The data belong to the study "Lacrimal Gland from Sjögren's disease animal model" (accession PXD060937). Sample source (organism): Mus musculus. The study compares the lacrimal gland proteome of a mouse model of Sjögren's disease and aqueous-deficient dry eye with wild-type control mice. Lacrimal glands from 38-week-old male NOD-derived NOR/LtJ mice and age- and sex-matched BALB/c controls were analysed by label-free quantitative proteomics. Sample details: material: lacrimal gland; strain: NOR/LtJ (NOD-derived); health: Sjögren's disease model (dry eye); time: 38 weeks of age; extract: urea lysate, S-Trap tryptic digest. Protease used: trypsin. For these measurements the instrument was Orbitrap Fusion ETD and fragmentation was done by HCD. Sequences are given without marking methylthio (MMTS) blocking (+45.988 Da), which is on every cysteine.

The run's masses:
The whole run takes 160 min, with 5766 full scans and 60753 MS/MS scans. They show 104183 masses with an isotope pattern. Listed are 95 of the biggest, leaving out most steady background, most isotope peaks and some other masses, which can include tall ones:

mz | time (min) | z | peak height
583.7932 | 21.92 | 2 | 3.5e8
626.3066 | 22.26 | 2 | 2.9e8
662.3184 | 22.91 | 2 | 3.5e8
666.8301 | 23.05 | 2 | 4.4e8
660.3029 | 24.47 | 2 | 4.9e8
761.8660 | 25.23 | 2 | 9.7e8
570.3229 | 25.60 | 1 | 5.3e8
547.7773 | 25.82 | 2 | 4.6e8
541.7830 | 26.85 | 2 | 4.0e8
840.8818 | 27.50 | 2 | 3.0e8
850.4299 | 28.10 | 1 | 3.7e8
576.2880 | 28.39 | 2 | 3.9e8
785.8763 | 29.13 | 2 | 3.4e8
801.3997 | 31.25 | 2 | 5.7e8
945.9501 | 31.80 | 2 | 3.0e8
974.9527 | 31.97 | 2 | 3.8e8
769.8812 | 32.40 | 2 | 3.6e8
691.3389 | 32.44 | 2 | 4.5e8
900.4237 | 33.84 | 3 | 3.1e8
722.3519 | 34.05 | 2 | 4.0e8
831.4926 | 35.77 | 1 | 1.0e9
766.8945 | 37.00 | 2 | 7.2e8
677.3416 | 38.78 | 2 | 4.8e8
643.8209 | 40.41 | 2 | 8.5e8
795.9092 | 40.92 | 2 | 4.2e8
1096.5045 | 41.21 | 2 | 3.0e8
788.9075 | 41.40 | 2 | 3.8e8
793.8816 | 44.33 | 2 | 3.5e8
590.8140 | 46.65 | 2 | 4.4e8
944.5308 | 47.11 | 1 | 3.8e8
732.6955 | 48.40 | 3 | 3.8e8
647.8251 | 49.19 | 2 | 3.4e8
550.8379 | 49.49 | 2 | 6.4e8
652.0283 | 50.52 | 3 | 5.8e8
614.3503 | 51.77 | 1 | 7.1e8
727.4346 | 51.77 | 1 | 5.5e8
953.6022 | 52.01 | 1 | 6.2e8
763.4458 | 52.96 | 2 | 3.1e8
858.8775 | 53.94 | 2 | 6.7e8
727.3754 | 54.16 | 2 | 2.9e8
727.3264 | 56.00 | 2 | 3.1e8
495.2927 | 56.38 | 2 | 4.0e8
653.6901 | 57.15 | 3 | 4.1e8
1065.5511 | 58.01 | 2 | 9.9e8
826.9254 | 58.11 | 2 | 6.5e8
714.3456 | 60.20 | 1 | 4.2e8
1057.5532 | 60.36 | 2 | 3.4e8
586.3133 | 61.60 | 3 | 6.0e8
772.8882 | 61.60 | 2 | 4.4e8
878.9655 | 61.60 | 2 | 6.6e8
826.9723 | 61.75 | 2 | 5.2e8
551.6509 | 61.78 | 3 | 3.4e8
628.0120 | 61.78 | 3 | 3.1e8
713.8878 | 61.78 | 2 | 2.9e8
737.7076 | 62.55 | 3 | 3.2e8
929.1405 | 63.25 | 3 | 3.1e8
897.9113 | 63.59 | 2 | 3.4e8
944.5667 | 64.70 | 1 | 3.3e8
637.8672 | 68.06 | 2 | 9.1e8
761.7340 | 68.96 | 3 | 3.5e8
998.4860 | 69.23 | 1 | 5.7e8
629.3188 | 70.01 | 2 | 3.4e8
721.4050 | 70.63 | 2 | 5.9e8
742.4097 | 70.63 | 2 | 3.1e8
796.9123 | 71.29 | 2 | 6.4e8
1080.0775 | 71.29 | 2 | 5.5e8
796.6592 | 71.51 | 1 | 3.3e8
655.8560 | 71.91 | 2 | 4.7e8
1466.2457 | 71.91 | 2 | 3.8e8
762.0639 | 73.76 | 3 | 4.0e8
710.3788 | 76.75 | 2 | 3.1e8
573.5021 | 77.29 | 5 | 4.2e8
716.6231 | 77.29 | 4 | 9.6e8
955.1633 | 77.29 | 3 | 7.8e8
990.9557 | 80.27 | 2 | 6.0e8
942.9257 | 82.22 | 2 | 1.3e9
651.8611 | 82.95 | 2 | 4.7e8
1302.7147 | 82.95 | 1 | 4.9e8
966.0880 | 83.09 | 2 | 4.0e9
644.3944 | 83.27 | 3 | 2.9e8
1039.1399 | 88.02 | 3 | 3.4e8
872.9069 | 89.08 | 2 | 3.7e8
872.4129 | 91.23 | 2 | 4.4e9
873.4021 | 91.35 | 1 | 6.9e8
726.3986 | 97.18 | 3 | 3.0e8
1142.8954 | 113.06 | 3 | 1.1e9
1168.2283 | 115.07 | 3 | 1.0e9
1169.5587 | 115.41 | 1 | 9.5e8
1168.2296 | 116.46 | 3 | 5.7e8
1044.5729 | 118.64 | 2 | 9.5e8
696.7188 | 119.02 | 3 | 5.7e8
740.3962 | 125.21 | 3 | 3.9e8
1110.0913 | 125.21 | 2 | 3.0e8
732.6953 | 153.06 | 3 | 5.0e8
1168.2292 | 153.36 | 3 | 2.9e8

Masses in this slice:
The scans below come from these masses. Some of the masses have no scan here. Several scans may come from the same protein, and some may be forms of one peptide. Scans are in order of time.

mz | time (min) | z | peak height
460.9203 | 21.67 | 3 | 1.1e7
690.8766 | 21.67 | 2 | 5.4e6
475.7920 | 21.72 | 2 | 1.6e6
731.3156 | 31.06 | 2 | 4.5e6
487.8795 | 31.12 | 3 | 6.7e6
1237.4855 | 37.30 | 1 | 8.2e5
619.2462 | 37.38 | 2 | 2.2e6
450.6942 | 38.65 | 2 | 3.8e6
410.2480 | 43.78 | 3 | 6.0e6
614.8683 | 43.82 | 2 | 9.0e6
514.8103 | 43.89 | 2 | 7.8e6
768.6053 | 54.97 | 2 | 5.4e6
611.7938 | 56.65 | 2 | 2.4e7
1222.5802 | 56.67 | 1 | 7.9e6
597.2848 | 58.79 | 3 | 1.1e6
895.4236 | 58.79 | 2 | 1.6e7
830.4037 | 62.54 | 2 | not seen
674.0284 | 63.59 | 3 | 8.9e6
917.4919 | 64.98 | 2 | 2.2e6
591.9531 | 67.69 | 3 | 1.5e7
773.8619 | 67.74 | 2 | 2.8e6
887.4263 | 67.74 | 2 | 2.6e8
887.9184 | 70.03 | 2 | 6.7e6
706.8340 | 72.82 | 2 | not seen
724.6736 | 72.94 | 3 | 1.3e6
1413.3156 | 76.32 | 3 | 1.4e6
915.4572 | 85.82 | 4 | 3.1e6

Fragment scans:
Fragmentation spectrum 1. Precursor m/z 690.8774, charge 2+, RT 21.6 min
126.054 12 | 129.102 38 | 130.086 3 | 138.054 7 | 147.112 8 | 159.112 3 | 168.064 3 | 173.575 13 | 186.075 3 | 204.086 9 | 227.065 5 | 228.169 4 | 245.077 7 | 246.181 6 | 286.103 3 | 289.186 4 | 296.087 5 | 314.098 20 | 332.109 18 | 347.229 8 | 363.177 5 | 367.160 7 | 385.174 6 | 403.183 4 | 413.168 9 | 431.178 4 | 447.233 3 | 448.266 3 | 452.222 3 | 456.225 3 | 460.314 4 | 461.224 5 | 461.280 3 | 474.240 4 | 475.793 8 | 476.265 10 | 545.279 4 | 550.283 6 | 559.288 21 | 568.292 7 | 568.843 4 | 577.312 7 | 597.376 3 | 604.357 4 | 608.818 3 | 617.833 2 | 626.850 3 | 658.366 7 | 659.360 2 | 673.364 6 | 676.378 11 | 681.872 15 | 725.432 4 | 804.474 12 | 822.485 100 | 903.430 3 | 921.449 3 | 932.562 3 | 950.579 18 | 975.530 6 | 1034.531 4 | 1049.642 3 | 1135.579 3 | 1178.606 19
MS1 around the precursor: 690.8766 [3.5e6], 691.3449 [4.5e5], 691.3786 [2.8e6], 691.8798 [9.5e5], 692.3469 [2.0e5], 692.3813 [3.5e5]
Putative peptide: EDSVKPGAHLTVK
Chance of being right: 0.99
Annotated peaks: 129.102 (y1-18) | 130.086 (y1-17) | 147.112 (y1) | 227.065 (b2-18) | 228.169 (y2-18) | 245.077 (b2) | 246.181 (y2) | 314.098 (b3-18) | 332.109 (b3) | 347.229 (y3) | 363.177 (internal PGAH) | 403.183 (a4) | 413.168 (b4-18) | 431.178 (b4) | 452.222 (b9-18(2+)) | 460.314 (y4) | 461.224 (b9(2+)) | 475.793 (y9(2+)) | 476.265 (internal PGAHL) | 559.288 (b11-18(2+)) | 568.292 (b11(2+)) | 568.843 (y11(2+)) | 577.312 (internal PGAHLT) | 597.376 (y5) | 608.818 (b12-18(2+)) | 617.833 (b12(2+)) | 681.872 (precursor-18(2+)) | 725.432 (y7) | 804.474 (y8-18) | 822.485 (y8) | 903.430 (b9-18) | 921.449 (b9) | 932.562 (y9-18) | 950.579 (y9) | 1034.531 (b10) | 1049.642 (y10) | 1135.579 (b11)

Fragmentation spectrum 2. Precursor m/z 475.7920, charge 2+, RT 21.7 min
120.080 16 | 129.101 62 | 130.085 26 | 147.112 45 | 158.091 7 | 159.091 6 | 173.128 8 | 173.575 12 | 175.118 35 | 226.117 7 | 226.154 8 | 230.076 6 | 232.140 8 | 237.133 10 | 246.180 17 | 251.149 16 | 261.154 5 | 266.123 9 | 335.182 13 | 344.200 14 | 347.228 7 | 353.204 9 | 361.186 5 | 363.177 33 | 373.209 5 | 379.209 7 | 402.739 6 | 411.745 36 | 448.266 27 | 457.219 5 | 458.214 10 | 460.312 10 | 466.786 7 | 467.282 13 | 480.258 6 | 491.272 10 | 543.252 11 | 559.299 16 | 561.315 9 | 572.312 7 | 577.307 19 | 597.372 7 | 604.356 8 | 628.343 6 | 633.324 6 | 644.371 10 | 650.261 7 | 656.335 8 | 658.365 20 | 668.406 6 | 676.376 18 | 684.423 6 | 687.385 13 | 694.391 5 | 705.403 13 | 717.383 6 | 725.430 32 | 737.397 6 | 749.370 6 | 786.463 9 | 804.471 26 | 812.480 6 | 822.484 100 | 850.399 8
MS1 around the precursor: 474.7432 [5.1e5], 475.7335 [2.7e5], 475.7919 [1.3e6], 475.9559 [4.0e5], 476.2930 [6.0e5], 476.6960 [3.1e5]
Against scan 1, this peptide measures about 430.17 Da lighter. Recurring here: that scan's y1, y2, y3, y4, y5, y7 and y8. Shifted by that mass, divided by the ion's charge: scan 1's b9 to 491.272 (b5 here), b10 to 604.356 (b6 here), b11 to 705.403 (b7 here), b11(2+) to 353.204 (b7(2+) here), b12(2+) to 402.739 (b8(2+) here).
Putative peptide: KPGAHLTVK
Chance of being right: 0.99
Annotated peaks: 129.101 (y1-18) | 130.085 (y1-17) | 147.112 (y1) | 226.117 (internal PGA) | 226.154 (b2) | 237.133 (b5-18(2+)) | 246.180 (y2) | 251.149 (internal HL) | 266.123 (internal GAH) | 344.200 (b7-18(2+)) | 347.228 (y3) | 353.204 (b7(2+)) | 363.177 (internal PGAH) | 379.209 (internal GAHL) | 402.739 (b8(2+)) | 411.745 (y8(2+)) | 460.312 (y4) | 466.786 (precursor-18(2+)) | 467.282 (precursor-17(2+)) | 491.272 (b5) | 577.307 (internal PGAHLT) | 597.372 (y5) | 604.356 (b6) | 668.406 (y6) | 705.403 (b7) | 725.430 (y7) | 786.463 (b8-18) | 804.471 (b8) | 822.484 (y8)

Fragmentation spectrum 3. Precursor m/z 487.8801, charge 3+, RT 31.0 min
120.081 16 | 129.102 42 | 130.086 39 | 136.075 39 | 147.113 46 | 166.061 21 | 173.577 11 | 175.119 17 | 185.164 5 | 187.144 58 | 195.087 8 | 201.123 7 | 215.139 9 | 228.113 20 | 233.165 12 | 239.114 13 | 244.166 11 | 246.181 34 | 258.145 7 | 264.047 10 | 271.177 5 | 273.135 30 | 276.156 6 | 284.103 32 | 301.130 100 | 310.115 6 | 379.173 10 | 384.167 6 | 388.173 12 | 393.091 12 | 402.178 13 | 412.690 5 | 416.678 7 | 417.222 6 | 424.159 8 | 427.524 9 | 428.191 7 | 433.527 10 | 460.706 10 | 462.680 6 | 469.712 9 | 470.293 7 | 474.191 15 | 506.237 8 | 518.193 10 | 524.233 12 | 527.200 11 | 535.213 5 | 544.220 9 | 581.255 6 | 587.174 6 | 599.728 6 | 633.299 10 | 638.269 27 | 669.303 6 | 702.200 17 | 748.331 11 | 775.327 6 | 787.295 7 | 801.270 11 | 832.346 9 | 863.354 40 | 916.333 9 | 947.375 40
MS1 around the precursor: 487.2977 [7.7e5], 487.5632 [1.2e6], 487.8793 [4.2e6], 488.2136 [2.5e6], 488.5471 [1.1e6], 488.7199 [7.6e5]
Putative peptide: YHTIN[Deamidated]GHNCEVK
Chance of being right: 0.99
Annotated peaks: 129.102 (y1-18) | 130.086 (y1-17) | 136.075 (immonium Y) | 147.113 (y1) | 187.144 (internal TI-28) | 195.087 (internal GH) | 215.139 (internal TI) | 239.114 (internal HT) | 246.181 (y2) | 264.047 (internal NC) | 273.135 (a2) | 301.130 (b2) | 310.115 (internal N[Deamidated]GH) | 384.167 (b3-18) | 393.091 (internal NCE) | 402.178 (b3) | 412.690 (b7(2+)) | 416.678 (y7(2+)) | 424.159 (internal N[Deamidated]GHN) | 433.527 (y11(3+)) | 460.706 (b8-18(2+)) | 469.712 (b8(2+)) | 474.191 (y8(2+)) | 535.213 (b9-18(2+)) | 581.255 (y10(2+)) | 599.728 (b10-18(2+)) | 638.269 (y5) | 669.303 (b6-18) | 775.327 (y6) | 832.346 (y7) | 947.375 (y8)

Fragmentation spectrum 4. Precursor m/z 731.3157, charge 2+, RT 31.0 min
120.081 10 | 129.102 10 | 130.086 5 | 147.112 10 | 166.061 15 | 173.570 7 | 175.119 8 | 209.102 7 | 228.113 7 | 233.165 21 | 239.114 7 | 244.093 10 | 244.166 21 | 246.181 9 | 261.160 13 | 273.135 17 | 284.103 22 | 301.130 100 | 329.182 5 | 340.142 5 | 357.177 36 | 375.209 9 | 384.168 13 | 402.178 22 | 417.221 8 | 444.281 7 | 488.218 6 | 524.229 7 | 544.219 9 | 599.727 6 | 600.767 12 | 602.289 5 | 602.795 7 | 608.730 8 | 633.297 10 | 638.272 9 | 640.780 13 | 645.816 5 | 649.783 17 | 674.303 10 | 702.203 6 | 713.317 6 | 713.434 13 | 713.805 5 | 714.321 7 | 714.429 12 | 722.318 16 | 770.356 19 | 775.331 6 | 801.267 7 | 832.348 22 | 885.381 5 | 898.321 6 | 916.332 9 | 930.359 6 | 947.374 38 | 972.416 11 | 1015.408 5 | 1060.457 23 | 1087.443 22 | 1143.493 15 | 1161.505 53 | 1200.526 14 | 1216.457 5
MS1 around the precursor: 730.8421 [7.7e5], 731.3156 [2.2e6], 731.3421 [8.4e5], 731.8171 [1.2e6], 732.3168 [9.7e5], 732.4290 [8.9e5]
The same neutral mass as scan 3, in a different charge state and at about the same time. Shared peaks include that scan's b2, b3, y1, y2, y5, y6, y7 and y8.
Putative peptide: YHTIN[Deamidated]GHNCEVK
Chance of being right: 0.99
Annotated peaks: 129.102 (y1-18) | 130.086 (y1-17) | 147.112 (y1) | 239.114 (internal HT) | 246.181 (y2) | 273.135 (a2) | 301.130 (b2) | 384.168 (b3-18) | 402.178 (b3) | 524.229 (y4) | 599.727 (b10-18(2+)) | 608.730 (b10(2+)) | 638.272 (y5) | 640.780 (y11-18(2+)) | 649.783 (y11(2+)) | 722.318 (precursor-18(2+)) | 775.331 (y6) | 832.348 (y7) | 930.359 (y8-17) | 947.374 (y8) | 1060.457 (y9) | 1143.493 (y10-18) | 1161.505 (y10) | 1216.457 (b10)

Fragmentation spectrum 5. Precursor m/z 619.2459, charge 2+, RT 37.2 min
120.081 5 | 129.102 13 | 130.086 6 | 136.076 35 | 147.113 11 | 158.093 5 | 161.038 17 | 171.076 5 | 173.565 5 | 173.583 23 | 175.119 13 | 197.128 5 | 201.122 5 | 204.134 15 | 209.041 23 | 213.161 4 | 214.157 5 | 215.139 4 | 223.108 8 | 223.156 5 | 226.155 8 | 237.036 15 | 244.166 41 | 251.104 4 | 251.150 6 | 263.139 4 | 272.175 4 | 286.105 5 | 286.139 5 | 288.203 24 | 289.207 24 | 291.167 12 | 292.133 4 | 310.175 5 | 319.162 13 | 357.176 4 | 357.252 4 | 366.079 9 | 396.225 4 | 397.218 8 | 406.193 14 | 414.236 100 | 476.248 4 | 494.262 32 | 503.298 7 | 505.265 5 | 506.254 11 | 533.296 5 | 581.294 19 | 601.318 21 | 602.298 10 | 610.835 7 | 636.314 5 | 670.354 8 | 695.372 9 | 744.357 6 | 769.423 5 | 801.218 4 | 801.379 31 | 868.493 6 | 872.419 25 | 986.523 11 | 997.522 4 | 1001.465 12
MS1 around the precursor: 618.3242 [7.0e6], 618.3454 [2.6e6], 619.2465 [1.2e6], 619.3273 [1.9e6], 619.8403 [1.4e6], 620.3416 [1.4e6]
Putative peptide: SCEAGYSPSYK
Chance of being right: 0.99
Annotated peaks: 129.102 (y1-18) | 130.086 (y1-17) | 136.076 (immonium Y) | 147.113 (y1) | 209.041 (a2) | 237.036 (b2) | 310.175 (y2) | 366.079 (b3) | 476.248 (y4-18) | 494.262 (y4) | 581.294 (y5) | 744.357 (y6) | 801.379 (y7) | 872.419 (y8) | 1001.465 (y9)

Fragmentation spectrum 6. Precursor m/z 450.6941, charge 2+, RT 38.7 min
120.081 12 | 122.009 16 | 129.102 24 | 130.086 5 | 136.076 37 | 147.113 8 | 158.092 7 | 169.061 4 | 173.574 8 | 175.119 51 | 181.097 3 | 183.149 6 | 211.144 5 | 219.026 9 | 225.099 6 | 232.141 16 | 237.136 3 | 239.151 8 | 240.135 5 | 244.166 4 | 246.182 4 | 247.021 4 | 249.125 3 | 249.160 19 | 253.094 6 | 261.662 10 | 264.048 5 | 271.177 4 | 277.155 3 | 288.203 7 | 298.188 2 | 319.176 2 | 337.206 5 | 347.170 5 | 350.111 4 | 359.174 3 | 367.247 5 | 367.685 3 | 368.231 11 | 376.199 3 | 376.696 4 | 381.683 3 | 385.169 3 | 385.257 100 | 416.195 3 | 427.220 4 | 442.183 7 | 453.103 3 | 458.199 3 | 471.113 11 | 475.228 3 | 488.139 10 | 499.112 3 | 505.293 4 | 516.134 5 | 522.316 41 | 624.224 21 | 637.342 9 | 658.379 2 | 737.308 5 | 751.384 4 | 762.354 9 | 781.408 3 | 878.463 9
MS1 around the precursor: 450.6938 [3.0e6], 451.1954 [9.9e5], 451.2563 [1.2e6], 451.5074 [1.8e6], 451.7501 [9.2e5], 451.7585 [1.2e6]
Putative peptide: CNDHPIR
Chance of being right: 0.99
Annotated peaks: 122.009 (a1) | 158.092 (y1-17) | 175.119 (y1) | 183.149 (internal PI-28) | 211.144 (internal PI) | 225.099 (internal DH-28) | 247.021 (b2-17) | 253.094 (internal DH) | 261.662 (y4(2+)) | 264.048 (b2) | 271.177 (y2-17) | 288.203 (y2) | 319.176 (y5(2+)) | 367.247 (y3-18) | 367.685 (y6-17(2+)) | 368.231 (y3-17) | 376.199 (y6(2+)) | 385.257 (y3) | 442.183 (precursor-17(2+)) | 488.139 (a4) | 499.112 (b4-17) | 505.293 (y4-17) | 516.134 (b4) | 522.316 (y4) | 637.342 (y5) | 751.384 (y6)

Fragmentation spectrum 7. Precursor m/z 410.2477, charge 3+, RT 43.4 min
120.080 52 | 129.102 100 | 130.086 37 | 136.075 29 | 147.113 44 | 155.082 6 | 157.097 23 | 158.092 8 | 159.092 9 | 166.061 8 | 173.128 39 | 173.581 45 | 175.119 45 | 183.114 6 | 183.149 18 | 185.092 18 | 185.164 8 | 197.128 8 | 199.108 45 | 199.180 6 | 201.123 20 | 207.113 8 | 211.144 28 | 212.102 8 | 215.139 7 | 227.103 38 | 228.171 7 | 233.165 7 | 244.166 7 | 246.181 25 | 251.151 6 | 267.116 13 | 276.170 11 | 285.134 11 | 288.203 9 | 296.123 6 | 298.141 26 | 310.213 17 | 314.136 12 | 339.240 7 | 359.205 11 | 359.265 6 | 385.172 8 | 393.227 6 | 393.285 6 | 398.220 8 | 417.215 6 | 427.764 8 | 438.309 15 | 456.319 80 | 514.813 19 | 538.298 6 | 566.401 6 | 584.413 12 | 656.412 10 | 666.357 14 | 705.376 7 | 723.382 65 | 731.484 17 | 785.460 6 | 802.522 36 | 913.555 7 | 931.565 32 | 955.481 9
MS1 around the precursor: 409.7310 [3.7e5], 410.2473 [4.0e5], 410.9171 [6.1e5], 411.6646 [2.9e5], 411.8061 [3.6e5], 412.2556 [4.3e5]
Putative peptide: ISPEAFKPLVK
Chance of being right: 0.99
Annotated peaks: 120.080 (immonium F) | 129.102 (y1-18) | 130.086 (y1-17) | 147.113 (y1) | 173.128 (a2) | 183.114 (b2-18) | 201.123 (b2) | 228.171 (y2-18) | 246.181 (y2) | 296.123 (internal SPE-18) | 298.141 (internal PEA) | 310.213 (internal PLV) | 314.136 (internal SPE) | 339.240 (internal KPL) | 359.265 (y3) | 385.172 (internal SPEA) | 438.309 (y4-18) | 456.319 (y4) | 514.813 (y9(2+)) | 584.413 (y5) | 731.484 (y6) | 802.522 (y7) | 913.555 (y8-18) | 931.565 (y8)

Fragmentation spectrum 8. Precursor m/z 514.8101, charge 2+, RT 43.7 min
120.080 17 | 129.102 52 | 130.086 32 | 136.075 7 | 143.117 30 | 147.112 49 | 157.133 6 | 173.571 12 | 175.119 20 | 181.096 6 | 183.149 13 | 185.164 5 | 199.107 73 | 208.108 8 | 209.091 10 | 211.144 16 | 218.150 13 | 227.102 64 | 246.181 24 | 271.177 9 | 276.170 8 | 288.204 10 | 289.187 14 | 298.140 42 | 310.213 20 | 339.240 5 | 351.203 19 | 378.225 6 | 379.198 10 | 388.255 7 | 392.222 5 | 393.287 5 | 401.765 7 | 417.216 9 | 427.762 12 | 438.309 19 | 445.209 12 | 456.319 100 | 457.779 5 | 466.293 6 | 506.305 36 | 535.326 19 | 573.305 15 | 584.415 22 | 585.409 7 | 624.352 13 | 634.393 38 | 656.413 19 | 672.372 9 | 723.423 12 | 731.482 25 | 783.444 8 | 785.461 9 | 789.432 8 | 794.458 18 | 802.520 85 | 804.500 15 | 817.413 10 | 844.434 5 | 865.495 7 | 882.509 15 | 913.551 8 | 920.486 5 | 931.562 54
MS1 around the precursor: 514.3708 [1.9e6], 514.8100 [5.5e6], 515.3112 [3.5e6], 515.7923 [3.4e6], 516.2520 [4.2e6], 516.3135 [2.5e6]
Relative to scan 7, this peptide measures about 200.12 Da lighter. Recurring here: scan 7's y1, y2, y4, y5, y6, y7 and y8.
Putative peptide: PEAFKPLVK
Chance of being right: 0.99
Annotated peaks: 120.080 (immonium F) | 129.102 (y1-18) | 130.086 (y1-17) | 147.112 (y1) | 183.149 (internal PL-28) | 199.107 (a2) | 209.091 (b2-18) | 211.144 (internal PL) | 227.102 (b2) | 246.181 (y2) | 276.170 (internal FK) | 298.140 (b3) | 310.213 (internal PLV) | 339.240 (internal KPL) | 392.222 (b7(2+)) | 401.765 (y7(2+)) | 417.216 (a4) | 438.309 (y4-18) | 445.209 (b4) | 456.319 (y4) | 457.779 (y8-17(2+)) | 506.305 (precursor-17(2+)) | 573.305 (b5) | 584.415 (y5) | 731.482 (y6) | 783.444 (b7) | 802.520 (y7) | 865.495 (b8-17) | 882.509 (b8) | 913.551 (y8-18) | 931.562 (y8)

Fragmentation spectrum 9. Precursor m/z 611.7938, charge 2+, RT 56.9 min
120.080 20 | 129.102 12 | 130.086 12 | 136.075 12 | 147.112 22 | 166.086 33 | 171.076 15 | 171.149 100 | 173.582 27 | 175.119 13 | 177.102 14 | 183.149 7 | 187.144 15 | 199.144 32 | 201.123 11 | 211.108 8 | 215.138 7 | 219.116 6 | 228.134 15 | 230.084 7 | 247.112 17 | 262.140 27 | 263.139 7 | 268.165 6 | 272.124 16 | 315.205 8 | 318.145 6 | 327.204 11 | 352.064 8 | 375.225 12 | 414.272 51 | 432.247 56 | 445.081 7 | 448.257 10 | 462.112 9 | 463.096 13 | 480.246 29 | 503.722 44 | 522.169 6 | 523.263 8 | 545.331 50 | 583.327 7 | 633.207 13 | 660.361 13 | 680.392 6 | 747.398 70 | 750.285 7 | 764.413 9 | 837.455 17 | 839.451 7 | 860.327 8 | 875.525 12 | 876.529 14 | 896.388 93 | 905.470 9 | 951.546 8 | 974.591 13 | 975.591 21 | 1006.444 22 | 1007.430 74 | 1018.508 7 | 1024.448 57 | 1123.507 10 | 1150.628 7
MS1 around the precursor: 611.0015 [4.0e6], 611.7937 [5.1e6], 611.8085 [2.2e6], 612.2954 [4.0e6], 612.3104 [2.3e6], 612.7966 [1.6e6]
Putative peptide: VVQCSDLGLDK
Chance of being right: 0.99
Annotated peaks: 129.102 (y1-18) | 130.086 (y1-17) | 147.112 (y1) | 171.149 (a2) | 199.144 (b2) | 228.134 (internal VQ) | 262.140 (y2) | 327.204 (b3) | 352.064 (internal CSD) | 375.225 (y3) | 432.247 (y4) | 503.722 (y9-18(2+)) | 545.331 (y5) | 660.361 (y6) | 747.398 (y7) | 896.388 (y8) | 1006.444 (y9-18) | 1007.430 (y9-17) | 1024.448 (y9) | 1123.507 (y10)

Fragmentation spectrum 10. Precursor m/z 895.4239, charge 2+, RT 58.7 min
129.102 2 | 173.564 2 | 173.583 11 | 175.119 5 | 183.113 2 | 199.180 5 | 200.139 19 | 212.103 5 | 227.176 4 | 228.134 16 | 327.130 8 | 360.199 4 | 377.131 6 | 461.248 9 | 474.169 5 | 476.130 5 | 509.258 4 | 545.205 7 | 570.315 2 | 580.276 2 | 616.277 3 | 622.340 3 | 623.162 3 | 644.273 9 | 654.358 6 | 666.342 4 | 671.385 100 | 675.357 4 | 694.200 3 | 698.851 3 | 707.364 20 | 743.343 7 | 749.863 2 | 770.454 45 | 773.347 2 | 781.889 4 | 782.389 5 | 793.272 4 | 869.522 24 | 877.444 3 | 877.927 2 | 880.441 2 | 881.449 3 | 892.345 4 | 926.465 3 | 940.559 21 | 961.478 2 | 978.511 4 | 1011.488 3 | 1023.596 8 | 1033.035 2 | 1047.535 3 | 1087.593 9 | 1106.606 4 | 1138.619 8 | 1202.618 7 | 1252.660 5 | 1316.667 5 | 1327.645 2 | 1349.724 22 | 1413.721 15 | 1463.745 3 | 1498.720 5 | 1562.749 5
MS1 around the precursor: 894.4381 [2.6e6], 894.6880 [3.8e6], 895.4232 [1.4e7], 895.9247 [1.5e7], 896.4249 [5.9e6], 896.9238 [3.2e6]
Putative peptide: NICPNDM[Oxidation]AVVPITANR
Chance of being right: 0.99
Annotated peaks: 175.119 (y1) | 200.139 (a2) | 212.103 (internal PN) | 228.134 (b2) | 327.130 (internal PND) | 360.199 (y3) | 377.131 (b3) | 461.248 (y4) | 474.169 (internal PNDM[Oxidation]) | 476.130 (internal CPND) | 545.205 (internal PNDM[Oxidation]A) | 644.273 (internal PNDM[Oxidation]AV) | 654.358 (y6-17) | 671.385 (y6) | 698.851 (y13-17(2+)) | 707.364 (y13(2+)) | 770.454 (y7) | 773.347 (y14-17(2+)) | 869.522 (y8) | 940.559 (y9) | 1023.596 (y10-64) | 1087.593 (y10) | 1138.619 (y11-64) | 1202.618 (y11) | 1252.660 (y12-64) | 1316.667 (y12) | 1349.724 (y13-64) | 1413.721 (y13) | 1498.720 (y14-64)

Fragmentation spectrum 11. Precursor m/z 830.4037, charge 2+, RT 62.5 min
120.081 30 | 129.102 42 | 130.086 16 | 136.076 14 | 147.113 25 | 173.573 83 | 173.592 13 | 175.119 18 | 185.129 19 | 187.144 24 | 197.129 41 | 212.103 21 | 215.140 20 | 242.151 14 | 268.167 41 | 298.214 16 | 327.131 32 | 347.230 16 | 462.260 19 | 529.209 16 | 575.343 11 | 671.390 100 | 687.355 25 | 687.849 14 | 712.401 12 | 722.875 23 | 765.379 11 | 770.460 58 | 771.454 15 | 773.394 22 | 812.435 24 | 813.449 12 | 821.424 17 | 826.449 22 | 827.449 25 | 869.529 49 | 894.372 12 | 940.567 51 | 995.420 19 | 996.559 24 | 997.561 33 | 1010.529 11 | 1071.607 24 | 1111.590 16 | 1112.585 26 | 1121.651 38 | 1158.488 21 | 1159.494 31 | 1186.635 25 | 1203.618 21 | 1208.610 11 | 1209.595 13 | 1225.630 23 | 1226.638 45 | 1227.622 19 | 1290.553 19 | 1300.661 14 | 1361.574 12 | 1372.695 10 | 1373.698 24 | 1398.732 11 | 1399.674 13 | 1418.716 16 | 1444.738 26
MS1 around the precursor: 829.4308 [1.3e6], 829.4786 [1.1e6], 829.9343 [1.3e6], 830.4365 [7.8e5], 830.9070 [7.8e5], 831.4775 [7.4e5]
Against scan 10, this peptide measures about 130.04 Da lighter. Shared peaks include scan 10's y1, y6, y7, y8 and y9. Shifted by that mass: scan 10's y12 to 1186.635 (y11 here).
Putative peptide: ICPNDMAVVPITANR
Chance of being right: 0.99
Annotated peaks: 175.119 (y1) | 327.131 (internal PND) | 529.209 (internal PNDMA) | 671.390 (y6) | 770.460 (y7) | 869.529 (y8) | 940.567 (y9) | 1071.607 (y10) | 1186.635 (y11)

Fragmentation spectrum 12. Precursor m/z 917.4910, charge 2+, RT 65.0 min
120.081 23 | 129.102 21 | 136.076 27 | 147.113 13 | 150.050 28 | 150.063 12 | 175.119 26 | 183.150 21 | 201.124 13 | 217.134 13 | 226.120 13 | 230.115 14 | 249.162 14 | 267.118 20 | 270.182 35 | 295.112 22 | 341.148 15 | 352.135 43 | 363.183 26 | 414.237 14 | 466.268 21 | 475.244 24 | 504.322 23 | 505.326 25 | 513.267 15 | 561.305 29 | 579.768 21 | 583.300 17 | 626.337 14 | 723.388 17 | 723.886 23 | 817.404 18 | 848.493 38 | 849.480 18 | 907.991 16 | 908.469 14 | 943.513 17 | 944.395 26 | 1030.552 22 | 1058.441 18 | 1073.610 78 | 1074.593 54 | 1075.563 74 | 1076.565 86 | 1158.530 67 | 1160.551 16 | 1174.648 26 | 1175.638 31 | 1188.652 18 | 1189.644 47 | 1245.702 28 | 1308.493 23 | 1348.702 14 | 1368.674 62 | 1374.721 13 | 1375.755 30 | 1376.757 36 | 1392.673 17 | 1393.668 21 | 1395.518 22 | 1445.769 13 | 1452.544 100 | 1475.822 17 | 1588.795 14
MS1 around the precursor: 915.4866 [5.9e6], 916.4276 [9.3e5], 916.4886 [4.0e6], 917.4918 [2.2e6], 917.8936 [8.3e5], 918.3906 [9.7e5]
Putative peptide: FPSSGLATPQPTALTFAK
Chance of being right: 0.90
Annotated peaks: 120.081 (immonium F) | 129.102 (y1-18) | 147.113 (y1) | 201.124 (y2-17) | 217.134 (a2) | 466.268 (y4) | 848.493 (y8) | 908.469 (precursor-18(2+)) | 1073.610 (y10) | 1174.648 (y11) | 1245.702 (y12)

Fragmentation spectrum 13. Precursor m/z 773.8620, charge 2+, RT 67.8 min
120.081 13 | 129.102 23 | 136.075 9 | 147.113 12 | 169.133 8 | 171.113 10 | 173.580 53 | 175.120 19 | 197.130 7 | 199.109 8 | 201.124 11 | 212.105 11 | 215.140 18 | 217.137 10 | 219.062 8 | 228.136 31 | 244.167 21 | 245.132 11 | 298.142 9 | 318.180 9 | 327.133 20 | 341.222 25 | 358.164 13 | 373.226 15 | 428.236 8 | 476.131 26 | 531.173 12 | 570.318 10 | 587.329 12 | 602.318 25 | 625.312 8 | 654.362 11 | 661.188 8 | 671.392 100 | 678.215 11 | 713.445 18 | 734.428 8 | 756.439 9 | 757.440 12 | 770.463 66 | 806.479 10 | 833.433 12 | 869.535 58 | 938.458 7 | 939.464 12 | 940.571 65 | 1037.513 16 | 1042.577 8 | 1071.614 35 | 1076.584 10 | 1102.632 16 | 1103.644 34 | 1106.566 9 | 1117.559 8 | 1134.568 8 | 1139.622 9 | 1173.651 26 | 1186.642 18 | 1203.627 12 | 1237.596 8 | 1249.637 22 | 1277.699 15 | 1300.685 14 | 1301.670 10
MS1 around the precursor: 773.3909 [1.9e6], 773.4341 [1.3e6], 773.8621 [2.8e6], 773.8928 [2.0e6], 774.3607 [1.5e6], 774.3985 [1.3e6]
Against scan 11, this peptide measures about 113.08 Da lighter. Shared peaks include scan 11's y1, y6, y7, y8, y9, y10 and y11.
Putative peptide: CPNDMAVVPITANR
Chance of being right: 0.99
Annotated peaks: 175.120 (y1) | 219.062 (a2) | 327.133 (internal PND) | 476.131 (b4) | 654.362 (y6-17) | 661.188 (b6-17) | 671.392 (y6) | 678.215 (b6) | 770.463 (y7) | 869.535 (y8) | 940.571 (y9) | 1071.614 (y10) | 1186.642 (y11) | 1300.685 (y12)

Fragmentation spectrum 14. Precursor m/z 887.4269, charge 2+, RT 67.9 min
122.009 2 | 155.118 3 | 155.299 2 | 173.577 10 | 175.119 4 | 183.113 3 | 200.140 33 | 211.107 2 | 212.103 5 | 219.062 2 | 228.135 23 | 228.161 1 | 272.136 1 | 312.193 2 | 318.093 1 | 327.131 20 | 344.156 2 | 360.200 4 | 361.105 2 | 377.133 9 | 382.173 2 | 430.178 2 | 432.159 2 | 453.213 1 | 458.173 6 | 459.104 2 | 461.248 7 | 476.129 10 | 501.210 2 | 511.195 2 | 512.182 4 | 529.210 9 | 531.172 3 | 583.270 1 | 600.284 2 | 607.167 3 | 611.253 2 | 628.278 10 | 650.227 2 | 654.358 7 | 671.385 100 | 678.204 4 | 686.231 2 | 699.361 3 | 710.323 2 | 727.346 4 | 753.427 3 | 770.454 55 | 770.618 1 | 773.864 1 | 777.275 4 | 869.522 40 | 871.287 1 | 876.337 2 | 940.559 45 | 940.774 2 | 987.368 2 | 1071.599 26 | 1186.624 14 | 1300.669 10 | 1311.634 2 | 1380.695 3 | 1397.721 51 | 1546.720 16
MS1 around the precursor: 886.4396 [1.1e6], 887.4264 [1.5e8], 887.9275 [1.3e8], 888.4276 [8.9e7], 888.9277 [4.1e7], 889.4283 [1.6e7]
Relative to scan 10, the neutral mass is about 15.99 Da lighter. The peaks in common include scan 10's b3, y1, y3, y4, y6, y7, y8 and y9. Moved by the same mass, divided by the ion's charge: scan 10's y10 to 1071.599, y11 to 1186.624, y12 to 1300.669, y13 to 1397.721, y13(2+) to 699.361.
Putative peptide: NICPNDMAVVPITANR
Chance of being right: 0.99
Annotated peaks: 175.119 (y1) | 200.140 (a2) | 211.107 (b2-17) | 212.103 (internal PN) | 228.135 (b2) | 272.136 (y2-17) | 312.193 (internal PIT) | 327.131 (internal PND) | 360.200 (y3) | 377.133 (b3) | 432.159 (internal NDMA) | 458.173 (internal PNDM) | 461.248 (y4) | 476.129 (internal CPND) | 529.210 (internal PNDMA) | 628.278 (internal PNDMAV) | 654.358 (y6-17) | 671.385 (y6) | 686.231 (b6-17) | 699.361 (y13(2+)) | 753.427 (y7-17) | 770.454 (y7) | 773.864 (y14(2+)) | 869.522 (y8) | 940.559 (y9) | 987.368 (b9-17) | 1071.599 (y10) | 1186.624 (y11) | 1300.669 (y12) | 1380.695 (y13-17) | 1397.721 (y13) | 1546.720 (y14)

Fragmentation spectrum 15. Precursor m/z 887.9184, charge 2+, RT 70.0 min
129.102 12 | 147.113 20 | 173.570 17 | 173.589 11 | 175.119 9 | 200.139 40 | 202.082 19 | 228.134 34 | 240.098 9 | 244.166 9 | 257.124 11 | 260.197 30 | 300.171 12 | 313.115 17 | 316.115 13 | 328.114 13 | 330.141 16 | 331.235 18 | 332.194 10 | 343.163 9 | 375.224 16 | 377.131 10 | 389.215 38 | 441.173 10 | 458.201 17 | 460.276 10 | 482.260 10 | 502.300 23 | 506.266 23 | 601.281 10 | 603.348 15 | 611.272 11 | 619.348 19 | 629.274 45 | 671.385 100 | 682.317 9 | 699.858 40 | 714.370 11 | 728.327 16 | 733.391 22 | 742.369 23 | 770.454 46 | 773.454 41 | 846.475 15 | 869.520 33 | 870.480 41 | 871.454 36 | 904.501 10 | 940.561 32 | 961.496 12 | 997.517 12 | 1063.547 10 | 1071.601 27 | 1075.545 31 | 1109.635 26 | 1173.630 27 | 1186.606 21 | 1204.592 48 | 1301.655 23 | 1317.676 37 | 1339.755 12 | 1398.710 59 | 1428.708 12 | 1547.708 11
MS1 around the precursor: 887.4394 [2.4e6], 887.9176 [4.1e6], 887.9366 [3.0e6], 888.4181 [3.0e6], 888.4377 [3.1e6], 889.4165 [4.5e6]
Compared with scan 14, the neutral mass is about 0.98 Da heavier. Recurring here: scan 14's b2, b3, y1, y6, y7, y8, y9 and y10. Shifted by that mass, divided by the ion's charge: scan 14's y12 to 1301.655, y13 to 1398.710, y13(2+) to 699.858, y14 to 1547.708.
Putative peptide: NICPN[Deamidated]DMAVVPITANR
Chance of being right: 0.98
Annotated peaks: 175.119 (y1) | 200.139 (a2) | 228.134 (b2) | 328.114 (internal PN[Deamidated]D) | 377.131 (b3) | 671.385 (y6) | 699.858 (y13(2+)) | 770.454 (y7) | 869.520 (y8) | 940.561 (y9) | 1071.601 (y10) | 1301.655 (y12) | 1398.710 (y13) | 1547.708 (y14)

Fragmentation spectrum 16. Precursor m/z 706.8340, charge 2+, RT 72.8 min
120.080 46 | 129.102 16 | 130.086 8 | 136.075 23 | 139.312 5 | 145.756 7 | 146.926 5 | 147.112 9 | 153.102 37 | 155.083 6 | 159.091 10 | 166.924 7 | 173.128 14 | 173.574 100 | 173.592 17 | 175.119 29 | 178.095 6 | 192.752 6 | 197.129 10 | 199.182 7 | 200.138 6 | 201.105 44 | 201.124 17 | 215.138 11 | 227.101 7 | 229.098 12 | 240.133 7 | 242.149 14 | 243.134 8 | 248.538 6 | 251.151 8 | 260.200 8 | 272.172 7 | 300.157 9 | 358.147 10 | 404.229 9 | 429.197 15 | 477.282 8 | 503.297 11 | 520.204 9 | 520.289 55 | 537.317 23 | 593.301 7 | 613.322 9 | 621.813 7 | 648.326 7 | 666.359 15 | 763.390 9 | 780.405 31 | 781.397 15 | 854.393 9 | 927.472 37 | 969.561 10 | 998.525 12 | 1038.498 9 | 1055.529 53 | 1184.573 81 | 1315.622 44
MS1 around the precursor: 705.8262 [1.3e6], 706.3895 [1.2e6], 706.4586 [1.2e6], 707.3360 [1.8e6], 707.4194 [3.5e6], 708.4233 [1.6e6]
Putative peptide: PMEGAFNYVQTR
Chance of being right: 0.99
Annotated peaks: 120.080 (immonium F) | 136.075 (immonium Y) | 175.119 (y1) | 201.105 (a2) | 229.098 (b2) | 358.147 (b3) | 404.229 (y3) | 503.297 (y4) | 666.359 (y5) | 763.390 (y6-17) | 780.405 (y6) | 927.472 (y7) | 998.525 (y8) | 1038.498 (y9-17) | 1055.529 (y9) | 1184.573 (y10) | 1315.622 (y11)

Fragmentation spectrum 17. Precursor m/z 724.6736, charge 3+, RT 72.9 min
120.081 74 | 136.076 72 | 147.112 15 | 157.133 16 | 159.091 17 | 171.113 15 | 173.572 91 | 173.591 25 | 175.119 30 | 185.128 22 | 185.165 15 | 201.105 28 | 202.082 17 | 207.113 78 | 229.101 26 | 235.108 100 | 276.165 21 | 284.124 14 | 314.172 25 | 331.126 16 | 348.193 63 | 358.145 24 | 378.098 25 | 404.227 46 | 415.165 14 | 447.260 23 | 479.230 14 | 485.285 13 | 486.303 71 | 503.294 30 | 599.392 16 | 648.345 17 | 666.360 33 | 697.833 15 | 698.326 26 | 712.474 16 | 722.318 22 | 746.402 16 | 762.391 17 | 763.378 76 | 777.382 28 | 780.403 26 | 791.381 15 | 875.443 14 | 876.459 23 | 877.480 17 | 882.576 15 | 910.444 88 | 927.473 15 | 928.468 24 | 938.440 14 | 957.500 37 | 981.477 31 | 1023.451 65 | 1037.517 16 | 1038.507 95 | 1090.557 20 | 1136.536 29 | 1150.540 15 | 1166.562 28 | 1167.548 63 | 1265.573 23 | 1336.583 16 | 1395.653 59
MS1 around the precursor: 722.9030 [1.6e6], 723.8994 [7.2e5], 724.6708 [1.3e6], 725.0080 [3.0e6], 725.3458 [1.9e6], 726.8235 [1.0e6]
Putative peptide: unknown

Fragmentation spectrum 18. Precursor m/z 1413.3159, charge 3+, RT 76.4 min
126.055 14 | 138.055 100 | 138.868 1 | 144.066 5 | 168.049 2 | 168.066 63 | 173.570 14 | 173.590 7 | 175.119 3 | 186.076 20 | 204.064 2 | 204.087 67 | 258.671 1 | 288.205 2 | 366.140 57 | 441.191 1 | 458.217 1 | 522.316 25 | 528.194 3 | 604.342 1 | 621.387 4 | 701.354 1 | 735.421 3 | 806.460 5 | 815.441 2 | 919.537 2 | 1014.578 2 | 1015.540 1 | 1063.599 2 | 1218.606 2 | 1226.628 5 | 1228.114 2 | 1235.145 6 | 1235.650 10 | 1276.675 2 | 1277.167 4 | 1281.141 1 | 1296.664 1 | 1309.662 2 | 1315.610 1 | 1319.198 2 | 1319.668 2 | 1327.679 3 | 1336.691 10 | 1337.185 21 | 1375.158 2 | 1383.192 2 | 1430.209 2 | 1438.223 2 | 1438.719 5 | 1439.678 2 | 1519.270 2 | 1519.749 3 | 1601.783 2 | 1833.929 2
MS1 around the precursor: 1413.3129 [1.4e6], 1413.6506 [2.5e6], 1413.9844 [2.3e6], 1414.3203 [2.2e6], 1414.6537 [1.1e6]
Putative peptide: LGLSFNSITVMENGSLANVPHLR with an N-glycan of about 1769 Da, composition not settled
Chance of being right: 0.90
Annotated peaks: 138.055 (HexNAc fragment oxonium) | 144.066 (HexNAc fragment oxonium) | 168.066 (HexNAc-2H2O oxonium) | 175.119 (y1) | 186.076 (HexNAc-H2O oxonium) | 204.087 (HexNAc oxonium) | 288.205 (y2) | 366.140 (HexHexNAc oxonium) | 522.316 (y4) | 528.194 (Hex2HexNAc oxonium) | 621.387 (y5) | 701.354 (b7-18) | 735.421 (y6) | 806.460 (y7) | 815.441 (b8-17) | 919.537 (y8) | 1014.578 (b10-18) | 1015.540 (b10-17) | 1063.599 (y10) | 1235.145 (Y0(2+)) | 1235.650 (Y0(2+) M+1) | 1336.691 (Y1(2+)) | 1337.185 (Y1(2+) M+1) | 1438.223 (Y2(2+)) | 1438.719 (Y2(2+) M+1) | 1519.270 (Y3(2+)) | 1519.749 (y14-17)

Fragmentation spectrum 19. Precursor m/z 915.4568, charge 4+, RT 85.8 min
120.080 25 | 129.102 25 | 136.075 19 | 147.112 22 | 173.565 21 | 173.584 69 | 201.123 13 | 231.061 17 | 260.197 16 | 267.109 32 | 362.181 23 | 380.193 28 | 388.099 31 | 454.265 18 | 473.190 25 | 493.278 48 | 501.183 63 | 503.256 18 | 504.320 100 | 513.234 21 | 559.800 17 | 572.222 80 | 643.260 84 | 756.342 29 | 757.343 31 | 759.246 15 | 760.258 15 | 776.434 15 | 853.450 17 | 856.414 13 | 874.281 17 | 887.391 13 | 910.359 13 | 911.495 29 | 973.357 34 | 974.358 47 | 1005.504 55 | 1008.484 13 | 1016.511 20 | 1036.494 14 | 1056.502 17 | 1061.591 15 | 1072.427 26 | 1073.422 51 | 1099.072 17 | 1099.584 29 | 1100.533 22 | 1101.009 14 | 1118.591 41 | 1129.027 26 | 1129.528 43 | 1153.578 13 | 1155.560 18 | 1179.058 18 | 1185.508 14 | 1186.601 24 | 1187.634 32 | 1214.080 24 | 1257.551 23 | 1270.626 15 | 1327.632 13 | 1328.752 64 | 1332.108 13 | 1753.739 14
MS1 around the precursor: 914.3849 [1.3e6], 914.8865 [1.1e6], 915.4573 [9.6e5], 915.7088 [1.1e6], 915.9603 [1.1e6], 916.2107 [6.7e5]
Putative peptide: HELLPSVNDIIAVGPTHFYATNDHYFSDPFLK selected as M+1
Chance of being right: 0.90
Annotated peaks: 120.080 (immonium F) | 129.102 (y1-18) | 136.075 (immonium Y) | 147.112 (y1) | 260.197 (y2) | 267.109 (b2) | 362.181 (b3-18) | 380.193 (b3) | 493.278 (b4) | 503.256 (b9(2+)) | 504.320 (y4) | 513.234 (internal PSVND) | 559.800 (b10(2+)) | 776.434 (b7) | 853.450 (y7) | 1005.504 (b9) | 1016.511 (y8) | 1118.591 (b10) | 1129.027 (y19(2+)) | 1129.528 (y19(2+) M+1) | 1153.578 (y9) | 1186.601 (b22-18(2+)) | 1214.080 (y21(2+)) | 1270.626 (y22(2+))

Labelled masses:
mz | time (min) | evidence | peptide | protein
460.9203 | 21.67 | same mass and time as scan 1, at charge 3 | EDSVKPGAHLTVK | Hnrnpa3
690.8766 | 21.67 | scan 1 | EDSVKPGAHLTVK | Hnrnpa3
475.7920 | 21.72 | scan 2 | KPGAHLTVK | Hnrnpa3
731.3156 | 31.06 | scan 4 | YHTIN[Deamidated]GHNCEVK | Hnrnpa3
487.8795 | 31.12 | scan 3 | YHTIN[Deamidated]GHNCEVK | Hnrnpa3
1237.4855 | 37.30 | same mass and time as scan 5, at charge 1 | SCEAGYSPSYK | Ctsb
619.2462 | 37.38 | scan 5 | SCEAGYSPSYK | Ctsb
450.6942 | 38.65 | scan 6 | CNDHPIR | Pip
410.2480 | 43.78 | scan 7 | ISPEAFKPLVK | Dcn
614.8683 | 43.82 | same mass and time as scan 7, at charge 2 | ISPEAFKPLVK | Dcn
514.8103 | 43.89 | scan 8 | PEAFKPLVK | Dcn
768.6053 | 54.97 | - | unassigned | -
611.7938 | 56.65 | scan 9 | VVQCSDLGLDK | Dcn
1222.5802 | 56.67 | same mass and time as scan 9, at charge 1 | VVQCSDLGLDK | Dcn
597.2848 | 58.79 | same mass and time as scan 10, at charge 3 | NICPNDM[Oxidation]AVVPITANR | Pip
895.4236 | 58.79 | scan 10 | NICPNDM[Oxidation]AVVPITANR | Pip
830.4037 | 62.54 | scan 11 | ICPNDMAVVPITANR | Pip
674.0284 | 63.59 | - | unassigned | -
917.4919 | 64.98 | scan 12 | FPSSGLATPQPTALTFAK | Aup1
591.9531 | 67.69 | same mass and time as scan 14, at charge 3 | NICPNDMAVVPITANR | Pip
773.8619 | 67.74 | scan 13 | CPNDMAVVPITANR | Pip
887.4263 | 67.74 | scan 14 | NICPNDMAVVPITANR | Pip
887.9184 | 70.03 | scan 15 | NICPN[Deamidated]DMAVVPITANR | Pip
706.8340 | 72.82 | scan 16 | PMEGAFNYVQTR | Pip
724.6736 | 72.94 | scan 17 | unassigned | -
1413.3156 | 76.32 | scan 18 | LGLSFNSITVMENGSLANVPHLR plus an N-glycan near 1769 Da; its composition is open | Dcn
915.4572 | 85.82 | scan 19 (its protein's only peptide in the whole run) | HELLPSVNDIIAVGPTHFYATNDHYFSDPFLK selected as M+1 | Pon2 (rests on one peptide)

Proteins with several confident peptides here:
- Scans 1, 2, 3 and 4: 3 peptides of Heterogeneous nuclear ribonucleoprotein A3 (Hnrnpa3, Q8BG05). These scans cover residues 114-126 and 188-199 of its 379 residues.
- Scans 6, 10, 11, 13, 14, 15 and 16: 5 peptides of Prolactin-inducible protein homolog (Pip, P02816). These scans cover residues 77-88, 91-97 and 121-136 of its 146 residues.
- Scans 7, 8, 9 and 18: 4 peptides of Decorin (Dcn, P28654). These scans cover residues 59-69, 115-125 and 245-267 of its 354 residues.